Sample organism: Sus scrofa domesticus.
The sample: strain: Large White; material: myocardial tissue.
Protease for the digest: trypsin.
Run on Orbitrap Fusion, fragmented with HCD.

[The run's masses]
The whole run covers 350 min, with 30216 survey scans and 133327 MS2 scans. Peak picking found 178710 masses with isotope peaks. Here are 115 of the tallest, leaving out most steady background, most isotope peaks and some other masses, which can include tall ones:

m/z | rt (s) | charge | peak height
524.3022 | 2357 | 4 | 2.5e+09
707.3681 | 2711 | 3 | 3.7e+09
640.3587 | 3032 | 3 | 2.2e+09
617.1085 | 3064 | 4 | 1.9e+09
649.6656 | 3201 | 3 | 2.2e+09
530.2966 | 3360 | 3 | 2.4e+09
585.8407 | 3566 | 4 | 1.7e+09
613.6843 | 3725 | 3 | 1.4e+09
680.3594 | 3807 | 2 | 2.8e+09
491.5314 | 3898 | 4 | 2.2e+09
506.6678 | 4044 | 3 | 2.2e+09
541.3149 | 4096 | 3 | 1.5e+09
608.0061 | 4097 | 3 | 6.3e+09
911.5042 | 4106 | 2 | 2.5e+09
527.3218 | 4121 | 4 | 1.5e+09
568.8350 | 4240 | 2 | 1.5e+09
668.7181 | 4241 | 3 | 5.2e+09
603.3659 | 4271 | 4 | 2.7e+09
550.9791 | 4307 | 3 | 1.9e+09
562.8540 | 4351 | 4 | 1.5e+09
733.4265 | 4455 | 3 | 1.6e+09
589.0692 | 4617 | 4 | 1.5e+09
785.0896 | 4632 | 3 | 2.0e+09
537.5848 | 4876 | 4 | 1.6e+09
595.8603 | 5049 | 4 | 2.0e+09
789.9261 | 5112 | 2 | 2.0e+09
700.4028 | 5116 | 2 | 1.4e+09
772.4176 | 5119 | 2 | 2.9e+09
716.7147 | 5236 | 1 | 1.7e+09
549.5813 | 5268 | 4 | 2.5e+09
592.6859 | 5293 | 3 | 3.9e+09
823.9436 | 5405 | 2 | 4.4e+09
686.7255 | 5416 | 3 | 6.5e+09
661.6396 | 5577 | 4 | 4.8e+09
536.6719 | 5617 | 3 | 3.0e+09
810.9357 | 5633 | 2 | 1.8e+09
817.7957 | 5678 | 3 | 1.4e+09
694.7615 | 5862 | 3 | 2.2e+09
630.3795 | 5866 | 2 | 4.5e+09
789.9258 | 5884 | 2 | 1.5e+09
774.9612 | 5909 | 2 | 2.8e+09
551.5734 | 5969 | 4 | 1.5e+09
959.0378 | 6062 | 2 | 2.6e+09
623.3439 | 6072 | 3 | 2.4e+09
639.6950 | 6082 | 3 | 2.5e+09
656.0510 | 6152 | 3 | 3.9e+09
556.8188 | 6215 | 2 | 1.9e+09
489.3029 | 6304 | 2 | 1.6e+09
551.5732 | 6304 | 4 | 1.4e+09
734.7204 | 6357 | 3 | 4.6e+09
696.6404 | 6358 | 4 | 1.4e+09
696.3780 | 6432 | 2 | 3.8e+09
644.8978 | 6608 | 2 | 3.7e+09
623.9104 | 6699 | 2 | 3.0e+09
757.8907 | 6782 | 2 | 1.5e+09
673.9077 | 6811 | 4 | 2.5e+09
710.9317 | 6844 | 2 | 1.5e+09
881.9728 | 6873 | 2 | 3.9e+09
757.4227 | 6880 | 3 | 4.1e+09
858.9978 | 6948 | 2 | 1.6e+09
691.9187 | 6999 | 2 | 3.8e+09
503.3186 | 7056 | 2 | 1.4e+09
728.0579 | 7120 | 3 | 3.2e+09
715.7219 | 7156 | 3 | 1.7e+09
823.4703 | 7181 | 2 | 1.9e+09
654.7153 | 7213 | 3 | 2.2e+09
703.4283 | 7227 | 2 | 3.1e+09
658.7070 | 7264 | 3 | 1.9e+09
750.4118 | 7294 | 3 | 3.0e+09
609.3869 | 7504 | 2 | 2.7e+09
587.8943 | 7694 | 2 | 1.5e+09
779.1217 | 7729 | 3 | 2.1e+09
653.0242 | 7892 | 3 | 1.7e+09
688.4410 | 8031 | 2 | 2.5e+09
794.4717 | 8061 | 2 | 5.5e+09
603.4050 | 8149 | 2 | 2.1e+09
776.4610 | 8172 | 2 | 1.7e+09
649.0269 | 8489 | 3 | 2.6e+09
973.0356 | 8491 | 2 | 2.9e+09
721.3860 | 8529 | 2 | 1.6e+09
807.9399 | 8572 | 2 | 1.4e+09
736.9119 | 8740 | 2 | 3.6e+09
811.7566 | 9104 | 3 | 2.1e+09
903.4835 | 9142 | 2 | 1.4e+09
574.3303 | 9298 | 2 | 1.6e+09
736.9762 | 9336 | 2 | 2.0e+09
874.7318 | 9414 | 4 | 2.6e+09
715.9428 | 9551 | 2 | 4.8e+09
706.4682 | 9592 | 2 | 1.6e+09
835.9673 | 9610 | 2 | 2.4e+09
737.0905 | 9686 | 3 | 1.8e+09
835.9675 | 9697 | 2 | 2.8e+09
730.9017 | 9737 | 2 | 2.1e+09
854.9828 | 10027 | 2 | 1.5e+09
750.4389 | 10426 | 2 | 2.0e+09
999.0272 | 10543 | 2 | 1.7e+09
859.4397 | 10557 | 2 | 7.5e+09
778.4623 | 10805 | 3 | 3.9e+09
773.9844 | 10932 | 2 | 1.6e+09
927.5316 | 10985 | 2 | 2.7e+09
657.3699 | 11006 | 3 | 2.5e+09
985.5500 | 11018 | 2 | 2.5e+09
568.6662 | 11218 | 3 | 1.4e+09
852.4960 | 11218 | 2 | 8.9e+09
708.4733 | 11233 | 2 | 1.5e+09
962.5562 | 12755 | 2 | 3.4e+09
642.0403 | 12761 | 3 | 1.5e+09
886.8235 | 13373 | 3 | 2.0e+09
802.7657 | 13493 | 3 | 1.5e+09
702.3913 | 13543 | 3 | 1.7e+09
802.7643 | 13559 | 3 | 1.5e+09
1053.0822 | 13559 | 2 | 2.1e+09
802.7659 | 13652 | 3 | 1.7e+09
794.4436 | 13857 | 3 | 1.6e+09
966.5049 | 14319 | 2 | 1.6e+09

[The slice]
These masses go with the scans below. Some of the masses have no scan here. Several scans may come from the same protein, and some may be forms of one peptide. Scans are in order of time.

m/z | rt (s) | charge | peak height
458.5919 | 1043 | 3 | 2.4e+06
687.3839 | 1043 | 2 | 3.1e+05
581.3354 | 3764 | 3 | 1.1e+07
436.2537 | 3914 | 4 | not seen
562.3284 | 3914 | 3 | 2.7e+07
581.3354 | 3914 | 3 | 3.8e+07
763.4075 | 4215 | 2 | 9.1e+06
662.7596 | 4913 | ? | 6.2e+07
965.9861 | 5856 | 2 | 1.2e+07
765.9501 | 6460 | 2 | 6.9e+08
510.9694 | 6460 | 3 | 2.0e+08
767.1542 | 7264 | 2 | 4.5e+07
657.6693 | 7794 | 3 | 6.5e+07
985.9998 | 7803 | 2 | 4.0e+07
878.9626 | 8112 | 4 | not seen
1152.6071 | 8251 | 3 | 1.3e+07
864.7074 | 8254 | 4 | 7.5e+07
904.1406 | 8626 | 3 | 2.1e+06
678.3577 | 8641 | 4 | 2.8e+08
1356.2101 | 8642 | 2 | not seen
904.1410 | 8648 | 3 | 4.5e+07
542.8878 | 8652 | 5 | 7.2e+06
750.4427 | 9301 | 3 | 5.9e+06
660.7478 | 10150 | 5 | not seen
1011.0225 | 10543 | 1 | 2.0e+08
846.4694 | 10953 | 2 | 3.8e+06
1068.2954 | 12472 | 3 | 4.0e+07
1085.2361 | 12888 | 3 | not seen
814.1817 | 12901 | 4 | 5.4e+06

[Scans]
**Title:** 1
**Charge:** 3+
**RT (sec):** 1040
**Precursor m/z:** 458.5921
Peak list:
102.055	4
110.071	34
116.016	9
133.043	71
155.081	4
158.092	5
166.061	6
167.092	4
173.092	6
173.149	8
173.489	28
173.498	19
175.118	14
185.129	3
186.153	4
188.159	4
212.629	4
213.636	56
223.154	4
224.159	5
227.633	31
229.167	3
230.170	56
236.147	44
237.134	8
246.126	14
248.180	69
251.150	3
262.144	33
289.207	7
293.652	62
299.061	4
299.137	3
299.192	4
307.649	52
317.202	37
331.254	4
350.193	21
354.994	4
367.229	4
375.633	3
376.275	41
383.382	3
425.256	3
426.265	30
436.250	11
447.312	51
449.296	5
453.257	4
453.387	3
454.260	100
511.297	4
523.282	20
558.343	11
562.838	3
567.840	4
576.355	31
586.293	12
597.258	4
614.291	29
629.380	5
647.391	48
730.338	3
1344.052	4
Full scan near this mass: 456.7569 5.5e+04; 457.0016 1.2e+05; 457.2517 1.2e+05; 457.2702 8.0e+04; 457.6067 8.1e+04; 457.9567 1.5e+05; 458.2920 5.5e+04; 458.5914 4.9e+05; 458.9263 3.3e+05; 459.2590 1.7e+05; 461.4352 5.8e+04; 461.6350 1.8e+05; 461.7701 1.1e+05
Candidate: [+229.1629]-SHC[+57.0215]IAEAK[+229.1629]
Estimated confidence: 0.99
Other candidates: none close
Source protein: Albumin (ALB, P08835)
Ions assigned: y1 = 376.275, y2 = 447.312, y2^2 = 224.159, y3 = 576.355, y4 = 647.391, b1 = 317.202, b2 = 454.260, b2^2 = 227.633, b3 = 614.291, b3^2 = 307.649, y3-18 = 558.343, y4-18 = 629.380, b2-18 = 436.250, a1 = 289.207, a2 = 426.265, a3 = 586.293, internal IA = 185.129, E immonium = 102.055, H immonium = 110.071, C(cam) immonium = 133.043, whole tag = 230.170

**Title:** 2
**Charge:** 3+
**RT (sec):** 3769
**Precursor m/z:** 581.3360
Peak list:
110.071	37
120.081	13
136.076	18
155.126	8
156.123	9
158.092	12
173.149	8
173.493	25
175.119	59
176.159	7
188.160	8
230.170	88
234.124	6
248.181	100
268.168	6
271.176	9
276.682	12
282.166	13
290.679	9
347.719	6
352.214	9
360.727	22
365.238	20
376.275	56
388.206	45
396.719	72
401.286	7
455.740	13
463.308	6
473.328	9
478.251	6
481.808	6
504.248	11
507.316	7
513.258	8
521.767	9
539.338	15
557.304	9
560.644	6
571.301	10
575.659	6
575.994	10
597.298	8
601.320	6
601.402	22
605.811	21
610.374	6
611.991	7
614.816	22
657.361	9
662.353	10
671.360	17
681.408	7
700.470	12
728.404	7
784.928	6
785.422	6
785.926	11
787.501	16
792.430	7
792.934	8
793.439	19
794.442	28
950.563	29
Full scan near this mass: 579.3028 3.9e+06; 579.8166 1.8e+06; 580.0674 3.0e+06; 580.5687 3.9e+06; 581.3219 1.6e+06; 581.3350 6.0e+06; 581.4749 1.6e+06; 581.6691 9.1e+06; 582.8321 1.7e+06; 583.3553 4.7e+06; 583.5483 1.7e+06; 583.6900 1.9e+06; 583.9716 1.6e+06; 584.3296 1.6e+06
Candidate: [+229.1629]-RH[+57.0215]PDYSVSLLLR
Estimated confidence: 0.75
Other candidates: none close
Source protein: Albumin (ALB, P08835), if the peptide is right
Ions assigned: y1 = 175.119, y3 = 401.286, y5 = 601.402, y6 = 700.470, y7 = 787.501, y8 = 950.563, b2^2 = 290.679, b4 = 792.430, b4^2 = 396.719, b5^2 = 478.251, b6^2 = 521.767, b7^2 = 571.301, b8^2 = 614.816, b9^2 = 671.360, y1-17 = 158.092, y2-17 = 271.176, b2-17^2 = 282.166, b4-17^2 = 388.206, b6-17^2 = 513.258, b8-18^2 = 605.811, b9-18^2 = 662.353, parent-17^3 = 575.659, H immonium = 110.071, Y immonium = 136.076, whole tag = 230.170, parent-17^3 13C = 575.994

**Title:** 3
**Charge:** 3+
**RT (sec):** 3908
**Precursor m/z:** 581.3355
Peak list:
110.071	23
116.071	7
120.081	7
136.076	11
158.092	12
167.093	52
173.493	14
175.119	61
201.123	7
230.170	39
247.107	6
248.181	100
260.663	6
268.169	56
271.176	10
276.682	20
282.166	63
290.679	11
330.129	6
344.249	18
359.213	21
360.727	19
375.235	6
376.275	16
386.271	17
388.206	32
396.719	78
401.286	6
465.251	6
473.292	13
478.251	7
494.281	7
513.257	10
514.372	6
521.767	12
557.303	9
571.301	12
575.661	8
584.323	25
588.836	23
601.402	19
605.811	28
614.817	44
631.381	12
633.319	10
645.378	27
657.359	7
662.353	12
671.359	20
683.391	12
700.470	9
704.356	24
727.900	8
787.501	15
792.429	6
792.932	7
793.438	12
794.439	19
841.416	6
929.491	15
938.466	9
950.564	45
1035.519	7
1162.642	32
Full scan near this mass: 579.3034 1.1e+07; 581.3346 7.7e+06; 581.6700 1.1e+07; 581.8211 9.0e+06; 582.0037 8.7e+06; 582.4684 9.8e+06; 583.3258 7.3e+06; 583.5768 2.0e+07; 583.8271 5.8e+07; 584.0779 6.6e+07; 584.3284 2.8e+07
Candidate: [+229.1629]-RH[+57.0215]PDYSVSLLLR
Estimated confidence: 0.90
Other candidates: none close
Source protein: Albumin (ALB, P08835)
Ions assigned: y1 = 175.119, y3 = 401.286, y4 = 514.372, y5 = 601.402, y6 = 700.470, y7 = 787.501, y8 = 950.564, y10 = 1162.642, b1 = 386.271, b2^2 = 290.679, b4 = 792.429, b4^2 = 396.719, b5^2 = 478.251, b6^2 = 521.767, b7^2 = 571.301, b8^2 = 614.817, b9^2 = 671.359, b10^2 = 727.900, y1-17 = 158.092, y2-17 = 271.176, b2-17^2 = 282.166, b4-17^2 = 388.206, b5-17 = 938.466, b6-17^2 = 513.257, b8-18^2 = 605.811, b9-18^2 = 662.353, parent-17^3 = 575.661, internal SL = 201.123, H immonium = 110.071, Y immonium = 136.076, whole tag = 230.170

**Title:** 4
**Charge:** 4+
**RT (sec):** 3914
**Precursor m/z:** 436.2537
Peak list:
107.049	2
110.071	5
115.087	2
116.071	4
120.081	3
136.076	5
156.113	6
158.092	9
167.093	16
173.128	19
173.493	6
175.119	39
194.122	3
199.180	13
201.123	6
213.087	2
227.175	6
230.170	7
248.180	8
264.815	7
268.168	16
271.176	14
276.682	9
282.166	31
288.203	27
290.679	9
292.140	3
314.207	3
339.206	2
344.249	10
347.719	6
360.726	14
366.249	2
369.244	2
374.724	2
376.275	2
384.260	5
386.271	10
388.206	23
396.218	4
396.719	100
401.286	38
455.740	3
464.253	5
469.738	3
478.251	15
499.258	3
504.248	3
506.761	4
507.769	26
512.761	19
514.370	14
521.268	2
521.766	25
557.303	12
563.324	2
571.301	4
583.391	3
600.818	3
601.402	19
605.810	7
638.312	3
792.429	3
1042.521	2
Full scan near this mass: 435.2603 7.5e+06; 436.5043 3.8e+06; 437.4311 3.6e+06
Same neutral mass as scan 3, in a different charge state and at about the same time. The peaks in common include scan 3's b4^2, b5^2, b6^2, b7^2, y1, y3, y4 and y5.
Candidate: [+229.1629]-RH[+57.0215]PDYSVSLLLR
Estimated confidence: 0.90
Other candidates: none close
Source protein: Albumin (ALB, P08835)
Ions assigned: y1 = 175.119, y2 = 288.203, y3 = 401.286, y4 = 514.370, y5 = 601.402, b1 = 386.271, b2^2 = 290.679, b2^3 = 194.122, b3^2 = 339.206, b4 = 792.429, b4^2 = 396.719, b4^3 = 264.815, b5^2 = 478.251, b6 = 1042.521, b6^2 = 521.766, b7^2 = 571.301, y1-17 = 158.092, y2-17 = 271.176, y3-17 = 384.260, y5-18 = 583.391, b2-17 = 563.324, b2-17^2 = 282.166, b4-17^2 = 388.206, b5-17^2 = 469.738, b6-18^2 = 512.761, b8-18^2 = 605.810, internal SL-28 = 173.128, internal LL-28 = 199.180, internal SL = 201.123, internal PD = 213.087, internal LL = 227.175, internal H[+57.0215]P = 292.140, internal SLL = 314.207, H immonium = 110.071, Y immonium = 136.076, whole tag = 230.170

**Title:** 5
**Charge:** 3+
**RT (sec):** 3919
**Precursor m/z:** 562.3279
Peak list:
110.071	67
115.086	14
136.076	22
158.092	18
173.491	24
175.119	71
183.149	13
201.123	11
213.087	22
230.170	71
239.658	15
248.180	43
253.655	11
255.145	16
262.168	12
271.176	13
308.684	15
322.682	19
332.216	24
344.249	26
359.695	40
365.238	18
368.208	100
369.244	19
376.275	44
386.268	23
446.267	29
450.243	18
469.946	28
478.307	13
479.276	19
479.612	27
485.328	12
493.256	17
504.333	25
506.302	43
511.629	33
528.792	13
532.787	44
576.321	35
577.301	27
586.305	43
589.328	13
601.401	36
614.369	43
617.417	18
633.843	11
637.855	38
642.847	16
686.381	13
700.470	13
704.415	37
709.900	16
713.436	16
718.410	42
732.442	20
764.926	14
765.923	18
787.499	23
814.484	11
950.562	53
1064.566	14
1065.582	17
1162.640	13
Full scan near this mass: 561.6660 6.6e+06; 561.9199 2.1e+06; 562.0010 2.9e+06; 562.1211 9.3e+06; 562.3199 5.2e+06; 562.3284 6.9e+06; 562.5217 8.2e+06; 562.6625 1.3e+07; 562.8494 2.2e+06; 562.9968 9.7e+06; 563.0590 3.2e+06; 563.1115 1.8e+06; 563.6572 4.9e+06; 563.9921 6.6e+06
Against scan 3, the neutral mass is about 57.02 Da lighter. The peaks in common include that scan's b1, y1, y5, y6, y7, y8 and y10. Shifted by that mass, divided by the ion's charge: scan 3's b2^2 to 262.168, b4^2 to 368.208, b6^2 to 493.256, b8^2 to 586.305, b9^2 to 642.847.
Candidate: [+229.1629]-RHPDYSVSLLLR
Estimated confidence: 0.99
Other candidates: none close
Source protein: Albumin (ALB, P08835)
Ions assigned: y1 = 175.119, y5 = 601.401, y6 = 700.470, y7 = 787.499, y8 = 950.562, y9 = 1065.582, y10 = 1162.640, b1 = 386.268, b2^2 = 262.168, b4^2 = 368.208, b6^2 = 493.256, b8^2 = 586.305, b9^2 = 642.847, y1-17 = 158.092, y2-17 = 271.176, b2-17 = 506.302, b2-17^2 = 253.655, b4-17^2 = 359.695, b8-18^2 = 577.301, b9-18^2 = 633.843, internal SL = 201.123, internal PD = 213.087, H immonium = 110.071, Y immonium = 136.076, whole tag = 230.170
Apparently also in the isolation window: [+229.1629]-GVVEVTHDLQK[+229.1629]/3 at m/z 561.67, with y1 = 376.275, b3 = 485.328, y2 = 504.333, b4 = 614.369, y3 = 617.417, b5 = 713.436, y4 = 732.442, b6 = 814.484

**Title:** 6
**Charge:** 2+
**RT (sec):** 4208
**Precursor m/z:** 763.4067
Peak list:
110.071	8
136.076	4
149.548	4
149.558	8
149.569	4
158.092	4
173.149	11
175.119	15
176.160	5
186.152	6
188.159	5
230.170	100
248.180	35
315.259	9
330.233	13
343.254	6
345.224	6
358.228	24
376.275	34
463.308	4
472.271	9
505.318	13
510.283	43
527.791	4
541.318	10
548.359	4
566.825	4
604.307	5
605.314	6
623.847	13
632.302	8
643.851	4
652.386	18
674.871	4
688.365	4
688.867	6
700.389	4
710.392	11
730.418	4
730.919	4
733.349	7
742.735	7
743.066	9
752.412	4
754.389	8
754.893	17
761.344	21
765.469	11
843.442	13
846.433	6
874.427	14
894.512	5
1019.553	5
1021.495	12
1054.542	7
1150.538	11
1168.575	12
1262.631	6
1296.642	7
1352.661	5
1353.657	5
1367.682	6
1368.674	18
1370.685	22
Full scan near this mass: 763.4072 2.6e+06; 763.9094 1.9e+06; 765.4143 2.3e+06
Candidate: [+229.1629]-QNC[+57.0215]ELFEK[+229.1629]
Estimated confidence: 0.99
Other candidates: none close
Source protein: Albumin (ALB, P08835)
Ions assigned: y1 = 376.275, y2 = 505.318, y3 = 652.386, y4 = 765.469, y5 = 894.512, y6 = 1054.542, y7 = 1168.575, b1 = 358.228, b2 = 472.271, b3 = 632.302, b4 = 761.344, b5 = 874.427, b6 = 1021.495, b7 = 1150.538, a1 = 330.233, a3 = 604.307, a4 = 733.349, a5 = 846.433, parent-17^2 = 754.893, whole tag = 230.170

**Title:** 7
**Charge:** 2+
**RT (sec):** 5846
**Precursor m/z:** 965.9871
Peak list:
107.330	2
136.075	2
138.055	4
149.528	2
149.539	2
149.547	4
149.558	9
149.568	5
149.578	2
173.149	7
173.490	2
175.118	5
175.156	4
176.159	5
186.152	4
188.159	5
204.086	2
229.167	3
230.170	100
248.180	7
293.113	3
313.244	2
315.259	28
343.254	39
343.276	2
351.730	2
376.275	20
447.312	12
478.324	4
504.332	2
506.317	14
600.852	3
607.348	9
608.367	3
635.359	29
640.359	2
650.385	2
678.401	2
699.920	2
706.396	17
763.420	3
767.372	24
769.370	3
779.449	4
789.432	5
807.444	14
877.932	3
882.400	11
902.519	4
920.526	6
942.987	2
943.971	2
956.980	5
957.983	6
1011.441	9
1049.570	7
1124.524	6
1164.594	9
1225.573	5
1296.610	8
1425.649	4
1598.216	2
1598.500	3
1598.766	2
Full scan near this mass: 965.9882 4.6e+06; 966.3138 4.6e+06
Candidate: [+229.1629]-IYEATLEDC[+57.0215]C[+57.0215]AK[+229.1629]
Estimated confidence: 0.50
Other candidates: [+229.1629]-LYEATLEDC[+57.0215]C[+57.0215]AK[+229.1629] (0.50)
Source protein: Albumin (ALB, P08835)
Ions assigned (top candidate): y1 = 376.275, y2 = 447.312, y3 = 607.348, y4 = 767.372, y5 = 882.400, y6 = 1011.441, y7 = 1124.524, y8 = 1225.573, y9 = 1296.610, y10 = 1425.649, b1 = 343.254, b2 = 506.317, b3 = 635.359, b4 = 706.396, b5 = 807.444, b6 = 920.526, b7 = 1049.570, b8 = 1164.594, b5-18 = 789.432, b6-18 = 902.519, a1 = 315.259, a2 = 478.324, a4 = 678.401, a5 = 779.449, parent-18^2 = 956.980, internal YE = 293.113, Y immonium = 136.075, whole tag = 230.170

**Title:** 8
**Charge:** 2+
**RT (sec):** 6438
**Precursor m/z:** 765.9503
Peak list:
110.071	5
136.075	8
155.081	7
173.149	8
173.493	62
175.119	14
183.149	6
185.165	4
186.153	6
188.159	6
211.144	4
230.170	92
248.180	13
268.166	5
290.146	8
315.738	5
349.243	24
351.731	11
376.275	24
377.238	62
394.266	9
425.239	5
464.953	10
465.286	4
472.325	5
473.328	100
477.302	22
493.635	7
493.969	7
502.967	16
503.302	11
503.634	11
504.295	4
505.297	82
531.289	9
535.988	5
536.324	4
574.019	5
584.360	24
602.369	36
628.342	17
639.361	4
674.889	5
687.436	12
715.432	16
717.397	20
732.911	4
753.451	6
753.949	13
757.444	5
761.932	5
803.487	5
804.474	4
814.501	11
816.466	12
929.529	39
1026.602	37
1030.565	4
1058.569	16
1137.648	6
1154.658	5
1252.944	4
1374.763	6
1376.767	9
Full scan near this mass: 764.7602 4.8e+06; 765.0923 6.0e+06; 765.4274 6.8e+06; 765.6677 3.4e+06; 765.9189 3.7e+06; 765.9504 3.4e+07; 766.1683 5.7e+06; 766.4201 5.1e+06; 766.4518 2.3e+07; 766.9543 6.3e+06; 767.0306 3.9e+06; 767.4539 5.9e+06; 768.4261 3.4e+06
Candidate: [+229.1629]-FQPLVDEPK[+229.1629]
Estimated confidence: 0.99
Other candidates: none close
Source protein: Albumin (ALB, P08835)
Ions assigned: y1 = 376.275, y2 = 473.328, y3 = 602.369, y4 = 717.397, y5 = 816.466, y7 = 1026.602, y8 = 1154.658, b1 = 377.238, b2 = 505.297, b4 = 715.432, b5 = 814.501, b6 = 929.529, b7 = 1058.569, y3-18 = 584.360, a1 = 349.243, a2 = 477.302, a4 = 687.436, internal PL-28 = 183.149, internal PL = 211.144, internal PLVD = 425.239, whole tag = 230.170

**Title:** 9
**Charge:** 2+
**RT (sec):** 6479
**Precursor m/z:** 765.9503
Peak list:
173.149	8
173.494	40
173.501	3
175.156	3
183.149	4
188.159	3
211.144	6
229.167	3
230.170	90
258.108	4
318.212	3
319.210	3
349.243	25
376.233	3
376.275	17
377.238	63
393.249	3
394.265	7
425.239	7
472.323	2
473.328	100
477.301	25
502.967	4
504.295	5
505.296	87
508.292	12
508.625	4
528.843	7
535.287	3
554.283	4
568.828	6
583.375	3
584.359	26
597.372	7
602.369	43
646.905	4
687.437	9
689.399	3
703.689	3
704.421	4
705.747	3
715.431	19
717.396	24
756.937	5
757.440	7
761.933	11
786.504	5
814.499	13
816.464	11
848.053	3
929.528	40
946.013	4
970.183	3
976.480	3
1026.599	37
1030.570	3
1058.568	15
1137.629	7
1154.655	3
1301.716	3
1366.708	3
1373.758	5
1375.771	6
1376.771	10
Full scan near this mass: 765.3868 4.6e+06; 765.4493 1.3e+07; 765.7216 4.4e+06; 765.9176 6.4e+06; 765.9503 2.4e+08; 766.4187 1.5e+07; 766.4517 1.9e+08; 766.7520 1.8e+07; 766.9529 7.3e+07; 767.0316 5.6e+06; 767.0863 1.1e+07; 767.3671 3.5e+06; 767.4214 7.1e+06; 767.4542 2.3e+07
The same precursor as scan 8. Shared peaks include that scan's b7, y1, y2, y3, y4, y5, y7 and y8.
Candidate: [+229.1629]-FQPLVDEPK[+229.1629]
Estimated confidence: 0.99
Other candidates: none close
Source protein: Albumin (ALB, P08835)
Ions assigned: y1 = 376.275, y2 = 473.328, y3 = 602.369, y4 = 717.396, y5 = 816.464, y7 = 1026.599, y8 = 1154.655, b1 = 377.238, b2 = 505.296, b4 = 715.431, b5 = 814.499, b6 = 929.528, b7 = 1058.568, y3-18 = 584.359, y8-18^2 = 568.828, a1 = 349.243, a2 = 477.301, a4 = 687.437, a5 = 786.504, a7 = 1030.570, parent-18^2 = 756.937, parent-17^2 = 757.440, internal PL-28 = 183.149, internal PL = 211.144, internal PLVD = 425.239, internal PLVDE = 554.283, whole tag = 230.170

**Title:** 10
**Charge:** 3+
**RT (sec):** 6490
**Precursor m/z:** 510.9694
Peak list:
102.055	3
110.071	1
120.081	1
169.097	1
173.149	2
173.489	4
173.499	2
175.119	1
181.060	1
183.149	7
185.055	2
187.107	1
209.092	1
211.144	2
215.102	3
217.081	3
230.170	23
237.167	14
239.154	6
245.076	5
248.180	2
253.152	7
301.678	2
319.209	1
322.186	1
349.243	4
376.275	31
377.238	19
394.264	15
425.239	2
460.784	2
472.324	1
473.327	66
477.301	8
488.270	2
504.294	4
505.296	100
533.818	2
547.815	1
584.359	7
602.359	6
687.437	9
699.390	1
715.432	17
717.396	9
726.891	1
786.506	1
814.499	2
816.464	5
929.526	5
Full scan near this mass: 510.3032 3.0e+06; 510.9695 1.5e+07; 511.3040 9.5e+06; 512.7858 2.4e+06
Same neutral mass as scan 8, at another charge. The peaks in common include that scan's b2, b4, b5, b6, y1, y2, y4 and y5.
Candidate: [+229.1629]-FQPLVDEPK[+229.1629]
Estimated confidence: 0.99
Other candidates: none close
Source protein: Albumin (ALB, P08835)
Ions assigned: y1 = 376.275, y2 = 473.327, y2^2 = 237.167, y4 = 717.396, y5 = 816.464, b1 = 377.238, b2 = 505.296, b4 = 715.432, b5 = 814.499, b6 = 929.526, y3-18 = 584.359, y4-18 = 699.390, b2-17 = 488.270, a1 = 349.243, a2 = 477.301, a4 = 687.437, a5 = 786.506, internal PL-28 = 183.149, internal VD-28 = 187.107, internal PL = 211.144, internal VD = 215.102, internal DE-28 = 217.081, internal DE = 245.076, internal PLVD = 425.239, E immonium = 102.055, F immonium = 120.081, whole tag = 230.170

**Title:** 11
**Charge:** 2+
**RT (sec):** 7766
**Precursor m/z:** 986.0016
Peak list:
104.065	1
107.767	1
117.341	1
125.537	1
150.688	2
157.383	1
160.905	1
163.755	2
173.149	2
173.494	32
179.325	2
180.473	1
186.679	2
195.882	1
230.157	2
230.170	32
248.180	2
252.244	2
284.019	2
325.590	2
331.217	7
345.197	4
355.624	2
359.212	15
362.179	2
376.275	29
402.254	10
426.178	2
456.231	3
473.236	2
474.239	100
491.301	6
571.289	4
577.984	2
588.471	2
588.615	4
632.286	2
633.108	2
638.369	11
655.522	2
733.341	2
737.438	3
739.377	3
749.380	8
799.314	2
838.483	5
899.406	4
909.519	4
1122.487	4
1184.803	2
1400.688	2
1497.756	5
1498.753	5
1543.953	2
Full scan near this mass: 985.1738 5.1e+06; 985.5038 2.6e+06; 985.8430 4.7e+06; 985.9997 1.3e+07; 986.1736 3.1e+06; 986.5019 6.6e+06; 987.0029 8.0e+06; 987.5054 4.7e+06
Candidate: [+229.1629]-EDPPAC[+57.0215]YATVFDK[+229.1629]
Estimated confidence: 0.99
Other candidates: none close
Source protein: Albumin (ALB, P08835)
Ions assigned: y1 = 376.275, y2 = 491.301, y3 = 638.369, y4 = 737.438, y5 = 838.483, y6 = 909.519, y10 = 1400.688, y11 = 1497.756, y11^2 = 749.380, b1 = 359.212, b2 = 474.239, b3 = 571.289, b5 = 739.377, b6 = 899.406, b2-18 = 456.231, a1 = 331.217, internal PPAC[+57.0215] = 426.178, whole tag = 230.170, y11 13C = 1498.753

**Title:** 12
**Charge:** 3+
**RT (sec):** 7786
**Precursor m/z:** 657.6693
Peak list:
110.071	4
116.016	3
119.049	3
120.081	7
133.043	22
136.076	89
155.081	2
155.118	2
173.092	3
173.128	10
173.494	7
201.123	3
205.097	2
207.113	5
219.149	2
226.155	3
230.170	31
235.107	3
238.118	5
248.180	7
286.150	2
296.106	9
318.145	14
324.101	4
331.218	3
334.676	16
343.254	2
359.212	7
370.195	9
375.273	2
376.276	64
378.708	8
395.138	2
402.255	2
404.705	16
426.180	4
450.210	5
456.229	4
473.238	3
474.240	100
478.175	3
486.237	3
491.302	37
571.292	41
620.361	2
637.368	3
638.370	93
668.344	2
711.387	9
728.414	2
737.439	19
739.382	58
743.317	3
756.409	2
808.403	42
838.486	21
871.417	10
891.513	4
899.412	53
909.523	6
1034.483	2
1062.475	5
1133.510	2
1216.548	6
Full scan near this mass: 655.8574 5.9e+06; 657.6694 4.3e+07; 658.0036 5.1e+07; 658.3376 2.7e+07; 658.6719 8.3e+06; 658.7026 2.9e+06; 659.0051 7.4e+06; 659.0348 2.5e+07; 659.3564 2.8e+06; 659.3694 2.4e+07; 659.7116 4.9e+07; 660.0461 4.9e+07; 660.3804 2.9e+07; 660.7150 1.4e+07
The same neutral mass as scan 11, at another charge and at about the same time. Shared peaks include that scan's b5, b6, y1, y2, y3, y4, y5 and y6.
Candidate: [+229.1629]-EDPPAC[+57.0215]YATVFDK[+229.1629]
Estimated confidence: 0.99
Other candidates: none close
Source protein: Albumin (ALB, P08835)
Ions assigned: y1 = 376.276, y2 = 491.302, y3 = 638.370, y4 = 737.439, y5 = 838.486, y6 = 909.523, b1 = 359.212, b2 = 474.240, b3 = 571.292, b4 = 668.344, b5 = 739.382, b6 = 899.412, b7 = 1062.475, b8 = 1133.510, y3-18 = 620.361, y6-18 = 891.513, b2-18 = 456.229, b9-18 = 1216.548, a1 = 331.218, a5 = 711.387, a6 = 871.417, a7 = 1034.483, internal AT-18 = 155.081, internal AT = 173.092, internal TV-28 = 173.128, internal TV = 201.123, internal YA-28 = 207.113, internal YA = 235.107, internal C[+57.0215]Y-28 = 296.106, internal C[+57.0215]Y = 324.101, internal AC[+57.0215]Y = 395.138, internal PPAC[+57.0215] = 426.180, F immonium = 120.081, C(cam) immonium = 133.043, Y immonium = 136.076, whole tag = 230.170

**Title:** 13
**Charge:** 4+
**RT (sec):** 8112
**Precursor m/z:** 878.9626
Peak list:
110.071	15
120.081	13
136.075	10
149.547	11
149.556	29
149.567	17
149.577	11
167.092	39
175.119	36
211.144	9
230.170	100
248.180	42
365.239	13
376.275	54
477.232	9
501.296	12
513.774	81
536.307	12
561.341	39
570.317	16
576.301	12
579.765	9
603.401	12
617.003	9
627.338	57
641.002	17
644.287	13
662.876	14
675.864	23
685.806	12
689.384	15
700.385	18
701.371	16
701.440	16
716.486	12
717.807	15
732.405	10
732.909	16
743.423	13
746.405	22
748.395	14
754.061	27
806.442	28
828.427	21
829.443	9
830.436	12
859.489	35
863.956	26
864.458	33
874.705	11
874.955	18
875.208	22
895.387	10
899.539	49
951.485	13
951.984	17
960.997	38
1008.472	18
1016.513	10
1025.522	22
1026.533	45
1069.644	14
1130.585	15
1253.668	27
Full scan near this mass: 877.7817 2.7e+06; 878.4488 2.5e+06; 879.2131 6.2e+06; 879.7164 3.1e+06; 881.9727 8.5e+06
Candidate: [+229.1629]-RDELPADLNPLEH[+57.0215]DFVEDK[+229.1629]EVC[+57.0215]K[+229.1629]
Estimated confidence: 0.90
Other candidates: none close
Source protein: Albumin (ALB, P08835)
Ions assigned: y1 = 376.275, y2 = 536.307, y5^2 = 561.341, y8^2 = 732.909, y9^2 = 806.442, y10^2 = 863.956, y11^2 = 960.997, y11^3 = 641.002, y12^2 = 1025.522, y14^2 = 1130.585, y14^3 = 754.061, b2 = 501.296, b4 = 743.423, b7 = 1026.533, b7^2 = 513.774, b8^2 = 570.317, b9 = 1253.668, b9^2 = 627.338, b10^2 = 675.864, b11^2 = 732.405, b14^2 = 951.485, y4-18 = 746.405, y11-18^2 = 951.984, parent-17^4 = 874.705, internal LP = 211.144, H immonium = 110.071, F immonium = 120.081, whole tag = 230.170, y10^2 13C = 864.458, parent-17^4 13C = 874.955, parent-17^4 13C2 = 875.208

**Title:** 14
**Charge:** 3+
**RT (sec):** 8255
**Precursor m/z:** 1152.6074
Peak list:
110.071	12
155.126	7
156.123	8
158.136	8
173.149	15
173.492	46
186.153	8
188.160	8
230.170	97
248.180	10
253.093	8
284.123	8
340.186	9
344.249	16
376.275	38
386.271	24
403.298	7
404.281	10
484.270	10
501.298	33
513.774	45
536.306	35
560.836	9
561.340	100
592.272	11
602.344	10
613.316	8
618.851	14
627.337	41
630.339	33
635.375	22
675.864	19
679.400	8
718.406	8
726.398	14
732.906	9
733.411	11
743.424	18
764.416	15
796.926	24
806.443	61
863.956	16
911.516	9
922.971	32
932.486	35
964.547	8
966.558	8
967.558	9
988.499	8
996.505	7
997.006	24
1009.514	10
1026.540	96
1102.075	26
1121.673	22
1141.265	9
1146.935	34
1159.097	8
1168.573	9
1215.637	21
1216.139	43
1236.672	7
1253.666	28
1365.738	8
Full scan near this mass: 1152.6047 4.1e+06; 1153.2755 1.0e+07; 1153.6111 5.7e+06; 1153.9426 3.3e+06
Relative to scan 13, the neutral mass is about 57.02 Da lighter. Recurring here: that scan's b9^2, b10^2, y1, y2, y5^2, y8^2, y9^2 and y10^2. Shifted by that mass, divided by the ion's charge: that scan's b14^2 to 922.971, y11^2 to 932.486, y12^2 to 997.006, y14^2 to 1102.075.
Candidate: [+229.1629]-RDELPADLNPLEHDFVEDK[+229.1629]EVC[+57.0215]K[+229.1629]
Estimated confidence: 0.99
Other candidates: none close
Source protein: Albumin (ALB, P08835)
Ions assigned: y1 = 376.275, y2 = 536.306, y3 = 635.375, y4 = 764.416, y5 = 1121.673, y5^2 = 561.340, y6^2 = 618.851, y7 = 1365.738, y8^2 = 732.906, y9^2 = 806.443, y10^2 = 863.956, y11^2 = 932.486, y12^2 = 997.006, y14^2 = 1102.075, y15^2 = 1159.097, y16^2 = 1215.637, b1 = 386.271, b2 = 501.298, b3 = 630.339, b4 = 743.424, b6 = 911.516, b7 = 1026.540, b7^2 = 513.774, b9 = 1253.666, b9^2 = 627.337, b10^2 = 675.864, b12^2 = 796.926, b14^2 = 922.971, b15^2 = 996.505, y12-17^2 = 988.499, b2-17 = 484.270, b3-17 = 613.316, b4-17 = 726.398, b7-17 = 1009.514, a3 = 602.344, parent-17^3 = 1146.935, internal HD = 253.093, internal PAD = 284.123, internal ELP = 340.186, internal PLEHD = 592.272, H immonium = 110.071, whole tag = 230.170, y8^2 13C = 733.411, y16^2 13C = 1216.139

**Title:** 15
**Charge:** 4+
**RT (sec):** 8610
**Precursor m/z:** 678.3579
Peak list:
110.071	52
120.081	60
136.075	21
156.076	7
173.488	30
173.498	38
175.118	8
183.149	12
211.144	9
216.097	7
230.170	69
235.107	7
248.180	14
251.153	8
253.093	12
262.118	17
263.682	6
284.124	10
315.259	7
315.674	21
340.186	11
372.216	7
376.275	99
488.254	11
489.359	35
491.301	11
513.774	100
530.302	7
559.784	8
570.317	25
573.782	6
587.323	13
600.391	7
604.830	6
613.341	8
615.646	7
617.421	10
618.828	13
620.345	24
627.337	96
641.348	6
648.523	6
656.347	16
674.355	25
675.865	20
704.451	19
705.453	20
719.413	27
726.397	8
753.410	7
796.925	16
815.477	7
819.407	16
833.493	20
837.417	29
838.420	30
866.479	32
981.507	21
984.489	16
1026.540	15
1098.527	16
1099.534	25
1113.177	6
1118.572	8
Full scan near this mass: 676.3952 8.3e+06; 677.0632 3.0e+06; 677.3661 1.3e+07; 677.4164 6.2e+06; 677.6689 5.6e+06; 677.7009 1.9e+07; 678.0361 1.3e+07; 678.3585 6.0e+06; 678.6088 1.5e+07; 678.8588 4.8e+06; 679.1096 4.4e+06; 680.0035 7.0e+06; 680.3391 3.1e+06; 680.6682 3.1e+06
Relative to scan 14, the neutral mass is about 745.40 Da lighter. The peaks in common include that scan's b7, b7^2, b9^2, b10^2, b12^2 and y1. Moved by the same mass, divided by the ion's charge: that scan's y7 to 620.345 (y3 here), y11^2 to 559.784 (y7^2 here).
Candidate: [+229.1629]-RDELPADLNPLEHDFVEDK[+229.1629]
Estimated confidence: 0.99
Other candidates: none close
Source protein: Albumin (ALB, P08835)
Ions assigned: y1 = 376.275, y2 = 491.301, y3 = 620.345, y4 = 719.413, y5 = 866.479, y6 = 981.507, y7 = 1118.572, y7^2 = 559.784, y15^2 = 984.489, b2^2 = 251.153, b3^2 = 315.674, b4^2 = 372.216, b7 = 1026.540, b7^2 = 513.774, b8^2 = 570.317, b9^2 = 627.337, b10^2 = 675.865, b12^2 = 796.925, b14^3 = 615.646, b4-17 = 726.397, b9-17^2 = 618.828, internal LP-28 = 183.149, internal LP = 211.144, internal HD = 253.093, internal PAD = 284.124, internal ELP = 340.186, H immonium = 110.071, F immonium = 120.081, whole tag = 230.170
Apparently also in the isolation window: [+229.1629]-EEVSYFNVESQLK[+229.1629]/3 at m/z 677.37, with b2 = 488.254, y2 = 489.359, b3 = 587.323, y3 = 617.421, b4 = 674.355, y4 = 704.451, y5 = 833.493, b5 = 837.417, b7 = 1098.527

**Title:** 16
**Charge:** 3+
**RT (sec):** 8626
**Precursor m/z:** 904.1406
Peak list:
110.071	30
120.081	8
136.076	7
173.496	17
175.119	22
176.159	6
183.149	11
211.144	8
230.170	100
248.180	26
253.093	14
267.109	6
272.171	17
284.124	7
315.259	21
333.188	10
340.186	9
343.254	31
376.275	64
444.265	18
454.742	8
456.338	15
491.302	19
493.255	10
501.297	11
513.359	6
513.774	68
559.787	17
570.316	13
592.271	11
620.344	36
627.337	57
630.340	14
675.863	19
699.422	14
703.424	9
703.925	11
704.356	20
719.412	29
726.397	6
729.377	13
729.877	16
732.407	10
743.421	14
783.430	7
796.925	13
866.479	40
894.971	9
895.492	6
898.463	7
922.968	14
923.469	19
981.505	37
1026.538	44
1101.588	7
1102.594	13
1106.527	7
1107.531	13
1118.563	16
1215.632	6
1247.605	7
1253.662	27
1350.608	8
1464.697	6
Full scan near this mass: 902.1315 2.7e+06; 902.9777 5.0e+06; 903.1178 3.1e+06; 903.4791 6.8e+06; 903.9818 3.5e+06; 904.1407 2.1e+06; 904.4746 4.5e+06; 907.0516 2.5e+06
The same neutral mass as scan 15, at another charge and at about the same time. Recurring here: that scan's y1, y2, y3, y4, y5, y6, y7 and y7^2.
Candidate: [+229.1629]-RDELPADLNPLEHDFVEDK[+229.1629]
Estimated confidence: 0.99
Other candidates: none close
Source protein: Albumin (ALB, P08835)
Ions assigned: y1 = 376.275, y2 = 491.302, y3 = 620.344, y4 = 719.412, y5 = 866.479, y6 = 981.505, y7 = 1118.563, y7^2 = 559.787, y8 = 1247.605, y10^2 = 729.377, b2 = 501.297, b3 = 630.340, b4 = 743.421, b7 = 1026.538, b7^2 = 513.774, b8^2 = 570.316, b9 = 1253.662, b9^2 = 627.337, b10^2 = 675.863, b11^2 = 732.407, b12^2 = 796.925, b14^2 = 922.968, b4-17 = 726.397, parent-17^3 = 898.463, internal LP-28 = 183.149, internal LP = 211.144, internal HD = 253.093, internal EH = 267.109, internal PAD = 284.124, internal ELP = 340.186, internal PLEHD = 592.271, H immonium = 110.071, F immonium = 120.081, whole tag = 230.170, y10^2 13C = 729.877, b14^2 13C = 923.469
Apparently also in the isolation window: [+229.1629]-ILGADTSVDLEETGR/2 at m/z 902.98, with y1 = 175.119, y3 = 333.188, b2 = 456.338, b3 = 513.359, b5 = 699.422, y6 = 704.356, y10 = 1106.527

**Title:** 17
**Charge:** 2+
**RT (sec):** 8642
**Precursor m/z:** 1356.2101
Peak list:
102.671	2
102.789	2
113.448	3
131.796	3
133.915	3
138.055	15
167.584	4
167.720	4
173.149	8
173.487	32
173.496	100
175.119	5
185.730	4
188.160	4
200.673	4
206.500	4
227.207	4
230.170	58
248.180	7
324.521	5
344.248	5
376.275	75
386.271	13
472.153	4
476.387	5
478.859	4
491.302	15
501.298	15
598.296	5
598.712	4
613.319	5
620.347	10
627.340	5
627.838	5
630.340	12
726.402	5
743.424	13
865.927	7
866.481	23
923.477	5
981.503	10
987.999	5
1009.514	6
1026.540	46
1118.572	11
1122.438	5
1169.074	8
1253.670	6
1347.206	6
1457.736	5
Candidate: [+229.1629]-RDELPADLNPLEHDFVEDK[+229.1629] via the M+1 peak
Estimated confidence: 0.99
Other candidates: none close
Source protein: Albumin (ALB, P08835)
Ions assigned: y1 = 376.275, y2 = 491.302, y3 = 620.347, y5 = 866.481, y6 = 981.503, y7 = 1118.572, y10 = 1457.736, b1 = 386.271, b2 = 501.298, b3 = 630.340, b4 = 743.424, b7 = 1026.540, b9 = 1253.670, b9^2 = 627.340, b3-17 = 613.319, b4-17 = 726.402, b7-17 = 1009.514, b15-17^2 = 987.999, whole tag = 230.170, b9^2 13C = 627.838

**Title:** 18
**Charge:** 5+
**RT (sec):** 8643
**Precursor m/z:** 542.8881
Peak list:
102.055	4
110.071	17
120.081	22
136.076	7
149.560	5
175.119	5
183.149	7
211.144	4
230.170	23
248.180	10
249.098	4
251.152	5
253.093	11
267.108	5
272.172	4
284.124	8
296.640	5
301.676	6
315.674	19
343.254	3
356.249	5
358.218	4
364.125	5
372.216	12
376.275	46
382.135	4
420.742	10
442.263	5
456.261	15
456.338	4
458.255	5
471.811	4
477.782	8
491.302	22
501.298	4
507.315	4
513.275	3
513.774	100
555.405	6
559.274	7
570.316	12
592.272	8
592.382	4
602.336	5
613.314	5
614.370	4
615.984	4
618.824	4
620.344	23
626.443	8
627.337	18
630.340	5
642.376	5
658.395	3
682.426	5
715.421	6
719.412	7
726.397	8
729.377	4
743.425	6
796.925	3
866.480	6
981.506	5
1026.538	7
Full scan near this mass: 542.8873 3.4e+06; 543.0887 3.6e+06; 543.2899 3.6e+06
Same neutral mass as scan 15, at another charge. Recurring here: scan 15's b9^2, b12^2, y1, y2, y3, y4, y5 and y6.
Candidate: [+229.1629]-RDELPADLNPLEHDFVEDK[+229.1629]
Estimated confidence: 0.99
Other candidates: none close
Source protein: Albumin (ALB, P08835)
Ions assigned: y1 = 376.275, y2 = 491.302, y3 = 620.344, y4 = 719.412, y5 = 866.480, y6 = 981.506, y10^2 = 729.377, b2 = 501.298, b2^2 = 251.152, b3 = 630.340, b3^2 = 315.674, b4 = 743.425, b4^2 = 372.216, b5^2 = 420.742, b6^2 = 456.261, b7 = 1026.538, b7^2 = 513.774, b8^2 = 570.316, b9^2 = 627.337, b12^2 = 796.925, y3-18 = 602.336, b3-17 = 613.314, b4-17 = 726.397, b9-17^2 = 618.824, internal LP-28 = 183.149, internal LP = 211.144, internal EH-18 = 249.098, internal HD = 253.093, internal EH = 267.108, internal PAD = 284.124, internal EHD-18 = 364.125, internal EHD = 382.135, internal PLEHD = 592.272, E immonium = 102.055, H immonium = 110.071, F immonium = 120.081, whole tag = 230.170

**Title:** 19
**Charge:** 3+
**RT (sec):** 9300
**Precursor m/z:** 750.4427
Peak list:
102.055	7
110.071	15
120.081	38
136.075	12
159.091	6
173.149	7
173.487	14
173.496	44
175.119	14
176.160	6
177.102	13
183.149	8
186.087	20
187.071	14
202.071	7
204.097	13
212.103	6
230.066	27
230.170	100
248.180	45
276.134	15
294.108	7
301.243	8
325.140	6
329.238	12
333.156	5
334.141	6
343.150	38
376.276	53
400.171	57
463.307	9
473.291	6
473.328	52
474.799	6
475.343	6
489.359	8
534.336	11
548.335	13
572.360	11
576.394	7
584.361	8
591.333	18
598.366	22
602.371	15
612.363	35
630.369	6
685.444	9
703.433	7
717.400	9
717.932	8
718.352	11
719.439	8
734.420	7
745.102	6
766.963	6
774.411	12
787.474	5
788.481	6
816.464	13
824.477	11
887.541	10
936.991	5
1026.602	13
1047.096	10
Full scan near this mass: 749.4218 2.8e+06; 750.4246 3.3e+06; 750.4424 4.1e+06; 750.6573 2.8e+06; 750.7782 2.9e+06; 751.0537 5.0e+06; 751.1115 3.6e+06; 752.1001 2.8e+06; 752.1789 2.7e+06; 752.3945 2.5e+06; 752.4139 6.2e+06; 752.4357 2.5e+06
Compared with scan 10, the neutral mass is about 718.42 Da heavier. Recurring here: scan 10's y1, y2, y4 and y5.
Candidate: [+229.1629]-VFDK[+229.1629]FQPLVDEPK[+229.1629]
Estimated confidence: 0.99
Other candidates: none close
Source protein: Albumin (ALB, P08835)
Ions assigned: y1 = 376.276, y2 = 473.328, y3 = 602.371, y4 = 717.400, y5 = 816.464, y7 = 1026.602, b1 = 329.238, b3 = 591.333, b4^2 = 474.799, b5^2 = 548.335, b6^2 = 612.363, b9^2 = 766.963, b10^2 = 824.477, y3-18 = 584.361, a1 = 301.243, E immonium = 102.055, F immonium = 120.081, whole tag = 230.170

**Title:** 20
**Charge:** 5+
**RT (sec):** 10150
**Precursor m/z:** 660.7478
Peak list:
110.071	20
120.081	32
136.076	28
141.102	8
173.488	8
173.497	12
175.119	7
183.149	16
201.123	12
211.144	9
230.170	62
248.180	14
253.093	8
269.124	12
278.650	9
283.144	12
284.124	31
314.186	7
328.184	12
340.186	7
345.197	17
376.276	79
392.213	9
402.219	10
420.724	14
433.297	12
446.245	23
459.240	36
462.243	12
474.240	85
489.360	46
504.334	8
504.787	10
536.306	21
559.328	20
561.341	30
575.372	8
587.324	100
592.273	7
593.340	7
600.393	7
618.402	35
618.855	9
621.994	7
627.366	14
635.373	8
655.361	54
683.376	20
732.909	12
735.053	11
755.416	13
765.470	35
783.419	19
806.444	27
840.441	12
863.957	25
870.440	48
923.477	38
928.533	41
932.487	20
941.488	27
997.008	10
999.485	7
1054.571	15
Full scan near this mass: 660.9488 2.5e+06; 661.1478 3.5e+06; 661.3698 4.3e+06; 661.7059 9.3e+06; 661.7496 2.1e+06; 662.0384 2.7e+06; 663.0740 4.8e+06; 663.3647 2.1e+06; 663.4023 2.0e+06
Relative to scan 14, the neutral mass is about 156.10 Da lighter. Recurring here: scan 14's y3, y5^2, y6^2, y8^2, y9^2, y10^2, y11^2 and y12^2. Moved by the same mass: scan 14's b2 to 345.197 (b1 here), b3 to 474.240 (b2 here), b4 to 587.324 (b3 here), b6 to 755.416 (b5 here), b7 to 870.440 (b6 here).
Candidate: [+229.1629]-DELPADLNPLEHDFVEDK[+229.1629]EVC[+57.0215]K[+229.1629]
Estimated confidence: 0.99
Other candidates: none close
Source protein: Albumin (ALB, P08835)
Ions assigned: y1 = 376.276, y2 = 536.306, y3 = 635.373, y5^2 = 561.341, y6^2 = 618.855, y7^2 = 683.376, y8^2 = 732.909, y9^2 = 806.444, y10^2 = 863.957, y11^2 = 932.487, y11^3 = 621.994, y12^2 = 997.008, y14^3 = 735.053, b1 = 345.197, b2 = 474.240, b3 = 587.324, b5 = 755.416, b6 = 870.440, y11-18^2 = 923.477, a2 = 446.245, a3 = 559.328, internal LP-28 = 183.149, internal LP = 211.144, internal HD = 253.093, internal PAD = 284.124, internal ELP = 340.186, internal PLEHD = 592.273, H immonium = 110.071, F immonium = 120.081, whole tag = 230.170
Apparently also in the isolation window: [+229.1629]-GDGPVQGTIYFELK[+229.1629]/3 at m/z 661.37, with b2 = 402.219, b3 = 459.240, y2 = 489.360, y3 = 618.402, b5 = 655.361, y4 = 765.470, b6 = 783.419, b7 = 840.441, y5 = 928.533, b8 = 941.488, b9 = 1054.571

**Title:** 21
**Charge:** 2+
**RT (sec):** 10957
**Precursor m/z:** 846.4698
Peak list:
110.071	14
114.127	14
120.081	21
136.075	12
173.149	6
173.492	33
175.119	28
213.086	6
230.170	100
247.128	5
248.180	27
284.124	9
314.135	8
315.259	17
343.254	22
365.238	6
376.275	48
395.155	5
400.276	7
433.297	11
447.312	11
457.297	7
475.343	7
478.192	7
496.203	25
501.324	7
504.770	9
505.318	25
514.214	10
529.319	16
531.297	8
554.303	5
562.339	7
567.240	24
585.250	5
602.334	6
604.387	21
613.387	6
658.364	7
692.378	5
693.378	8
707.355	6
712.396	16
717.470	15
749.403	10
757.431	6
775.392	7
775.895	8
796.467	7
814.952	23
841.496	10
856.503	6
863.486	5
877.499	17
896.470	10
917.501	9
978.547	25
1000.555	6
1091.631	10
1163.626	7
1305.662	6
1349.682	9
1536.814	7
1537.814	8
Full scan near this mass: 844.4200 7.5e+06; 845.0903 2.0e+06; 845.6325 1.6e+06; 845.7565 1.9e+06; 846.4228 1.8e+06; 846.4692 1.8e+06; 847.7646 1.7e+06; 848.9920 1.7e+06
Candidate: [+229.1629]-LGEYGFQ[-17.0265]NALIVR
Estimated confidence: 0.35
Other candidates: [+229.1629]-LGEYGFQN[-17.0265]ALIVR (0.35)
Source protein: Albumin (ALB, P08835), if the peptide is right
Ions assigned (top candidate): y1 = 175.119, y7 = 796.467, y9 = 1000.555, y10 = 1163.626, y12 = 1349.682, b1 = 343.254, b2 = 400.276, b3 = 529.319, b4 = 692.378, b5 = 749.403, b6 = 896.470, b10 = 1305.662, a1 = 315.259, a3 = 501.324, F immonium = 120.081, Y immonium = 136.075, whole tag = 230.170

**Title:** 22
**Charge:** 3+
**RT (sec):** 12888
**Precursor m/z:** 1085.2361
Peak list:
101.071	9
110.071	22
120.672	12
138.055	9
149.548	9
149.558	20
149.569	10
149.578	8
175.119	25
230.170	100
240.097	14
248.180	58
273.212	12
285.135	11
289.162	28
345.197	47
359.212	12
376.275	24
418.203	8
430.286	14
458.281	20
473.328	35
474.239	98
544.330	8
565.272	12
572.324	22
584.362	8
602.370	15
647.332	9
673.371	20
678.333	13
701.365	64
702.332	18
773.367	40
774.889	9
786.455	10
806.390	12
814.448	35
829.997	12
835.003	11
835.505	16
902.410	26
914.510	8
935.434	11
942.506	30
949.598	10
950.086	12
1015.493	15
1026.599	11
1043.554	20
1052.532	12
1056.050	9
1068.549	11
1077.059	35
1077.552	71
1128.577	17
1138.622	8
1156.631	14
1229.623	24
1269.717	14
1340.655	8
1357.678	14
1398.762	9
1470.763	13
Relative to scan 19, the neutral mass is about 1004.38 Da heavier. Shared peaks include scan 19's y1, y2, y3 and y7.
Candidate: [+229.1629]-EDPPAC[+57.0215]YATVFDK[+229.1629]FQPLVDEPK[+229.1629]
Estimated confidence: 0.90
Other candidates: none close
Source protein: Albumin (ALB, P08835)
Ions assigned: y1 = 376.275, y2 = 473.328, y3 = 602.370, y7 = 1026.599, y10^2 = 829.997, b1 = 359.212, b2 = 474.239, y3-18 = 584.362, Q immonium = 101.071, whole tag = 230.170
Apparently also in the isolation window: [+229.1629]-DLNELQTLIEAHFENR/2 at m/z 1086.07, with y1 = 175.119, y2 = 289.162, y3 = 418.203, b2 = 458.281, y4 = 565.272, b3 = 572.324, b4 = 701.365, y5 = 702.332, y6 = 773.367, b5 = 814.448, y7 = 902.410, b6 = 942.506, y8 = 1015.493, b7 = 1043.554, y9 = 1128.577, y10 = 1229.623, b9 = 1269.717, y11 = 1357.678, b10 = 1398.762, y12 = 1470.763

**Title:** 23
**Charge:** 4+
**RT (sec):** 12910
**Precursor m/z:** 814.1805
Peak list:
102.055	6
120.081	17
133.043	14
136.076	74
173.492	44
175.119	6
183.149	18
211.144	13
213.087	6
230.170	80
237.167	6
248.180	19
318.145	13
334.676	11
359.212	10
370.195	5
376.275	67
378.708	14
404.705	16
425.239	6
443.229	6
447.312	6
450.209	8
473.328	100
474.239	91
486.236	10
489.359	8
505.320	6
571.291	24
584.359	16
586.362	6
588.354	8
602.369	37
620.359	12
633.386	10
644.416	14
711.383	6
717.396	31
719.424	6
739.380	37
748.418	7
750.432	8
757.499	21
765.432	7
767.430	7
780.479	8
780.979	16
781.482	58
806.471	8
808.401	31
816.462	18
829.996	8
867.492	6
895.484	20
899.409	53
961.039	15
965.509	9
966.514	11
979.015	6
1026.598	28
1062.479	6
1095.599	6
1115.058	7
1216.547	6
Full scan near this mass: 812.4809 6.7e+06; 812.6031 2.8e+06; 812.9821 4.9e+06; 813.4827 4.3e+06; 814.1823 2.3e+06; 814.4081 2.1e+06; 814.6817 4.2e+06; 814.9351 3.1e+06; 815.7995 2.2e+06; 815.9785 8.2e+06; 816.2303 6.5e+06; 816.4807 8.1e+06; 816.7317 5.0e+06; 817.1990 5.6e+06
The same neutral mass as scan 22, at another charge and at about the same time. The peaks in common include that scan's b1, b2, y1, y2, y3, y7 and y10^2.
Candidate: [+229.1629]-EDPPAC[+57.0215]YATVFDK[+229.1629]FQPLVDEPK[+229.1629]
Estimated confidence: 0.99
Other candidates: none close
Source protein: Albumin (ALB, P08835)
Ions assigned: y1 = 376.275, y2 = 473.328, y2^2 = 237.167, y3 = 602.369, y4 = 717.396, y5 = 816.462, y7 = 1026.598, y10^2 = 829.996, y12^2 = 961.039, b1 = 359.212, b2 = 474.239, b3 = 571.291, b5 = 739.380, b6 = 899.409, b7 = 1062.479, y3-18 = 584.359, b9-18 = 1216.547, a5 = 711.383, internal PL-28 = 183.149, internal PL = 211.144, internal DP = 213.087, internal PLVD = 425.239, internal FDK[+229.1629] = 620.359, internal K[+229.1629]FQ = 633.386, internal VFDK[+229.1629] = 719.424, internal DK[+229.1629]FQ = 748.418, internal FDK[+229.1629]F = 767.430, E immonium = 102.055, F immonium = 120.081, C(cam) immonium = 133.043, Y immonium = 136.076, whole tag = 230.170

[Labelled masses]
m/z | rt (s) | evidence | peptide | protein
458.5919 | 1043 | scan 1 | [+229.1629]-SHC[+57.0215]IAEAK[+229.1629] | ALB
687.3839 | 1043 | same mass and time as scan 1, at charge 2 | [+229.1629]-SHC[+57.0215]IAEAK[+229.1629] | ALB
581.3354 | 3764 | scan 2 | [+229.1629]-RH[+57.0215]PDYSVSLLLR (uncertain) | ALB, if the peptide is right
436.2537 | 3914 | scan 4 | [+229.1629]-RH[+57.0215]PDYSVSLLLR | ALB
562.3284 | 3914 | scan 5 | [+229.1629]-RHPDYSVSLLLR | ALB
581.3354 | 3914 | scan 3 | [+229.1629]-RH[+57.0215]PDYSVSLLLR | ALB
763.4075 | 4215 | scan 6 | [+229.1629]-QNC[+57.0215]ELFEK[+229.1629] | ALB
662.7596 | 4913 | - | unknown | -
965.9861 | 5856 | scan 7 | [+229.1629]-IYEATLEDC[+57.0215]C[+57.0215]AK[+229.1629] (I or L uncertain) | ALB
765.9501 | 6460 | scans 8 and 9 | [+229.1629]-FQPLVDEPK[+229.1629] | ALB
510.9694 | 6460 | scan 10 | [+229.1629]-FQPLVDEPK[+229.1629] | ALB
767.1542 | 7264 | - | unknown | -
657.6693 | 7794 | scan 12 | [+229.1629]-EDPPAC[+57.0215]YATVFDK[+229.1629] | ALB
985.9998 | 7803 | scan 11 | [+229.1629]-EDPPAC[+57.0215]YATVFDK[+229.1629] | ALB
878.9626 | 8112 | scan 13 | [+229.1629]-RDELPADLNPLEH[+57.0215]DFVEDK[+229.1629]EVC[+57.0215]K[+229.1629] | ALB
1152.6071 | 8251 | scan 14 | [+229.1629]-RDELPADLNPLEHDFVEDK[+229.1629]EVC[+57.0215]K[+229.1629] | ALB
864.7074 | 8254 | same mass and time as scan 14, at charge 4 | [+229.1629]-RDELPADLNPLEHDFVEDK[+229.1629]EVC[+57.0215]K[+229.1629] | ALB
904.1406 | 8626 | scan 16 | [+229.1629]-RDELPADLNPLEHDFVEDK[+229.1629] | ALB
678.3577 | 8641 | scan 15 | [+229.1629]-RDELPADLNPLEHDFVEDK[+229.1629] | ALB
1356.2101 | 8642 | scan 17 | [+229.1629]-RDELPADLNPLEHDFVEDK[+229.1629] via the M+1 peak | ALB
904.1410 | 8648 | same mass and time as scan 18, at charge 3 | [+229.1629]-RDELPADLNPLEHDFVEDK[+229.1629] | ALB
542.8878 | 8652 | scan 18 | [+229.1629]-RDELPADLNPLEHDFVEDK[+229.1629] | ALB
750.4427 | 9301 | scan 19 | [+229.1629]-VFDK[+229.1629]FQPLVDEPK[+229.1629] | ALB
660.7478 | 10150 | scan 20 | [+229.1629]-DELPADLNPLEHDFVEDK[+229.1629]EVC[+57.0215]K[+229.1629] | ALB
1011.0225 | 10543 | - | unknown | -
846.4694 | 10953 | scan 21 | [+229.1629]-LGEYGFQ[-17.0265]NALIVR (only a guess) | ALB, if the peptide is right
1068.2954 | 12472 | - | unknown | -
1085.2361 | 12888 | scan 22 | [+229.1629]-EDPPAC[+57.0215]YATVFDK[+229.1629]FQPLVDEPK[+229.1629] | ALB
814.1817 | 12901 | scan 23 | [+229.1629]-EDPPAC[+57.0215]YATVFDK[+229.1629]FQPLVDEPK[+229.1629] | ALB

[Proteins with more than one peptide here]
- Scans 1, 3, 4, 5, 6, 7, 8, 9, 10, 11, 12, 13, 14, 15, 16, 17, 18, 19, 20, 22 and 23: 11 peptides of Albumin (ALB, P08835). These scans cover residues 310-340, 360-371, 375-408 and 413-420 of its 607 residues. Scans 2 and 21 may belong here too.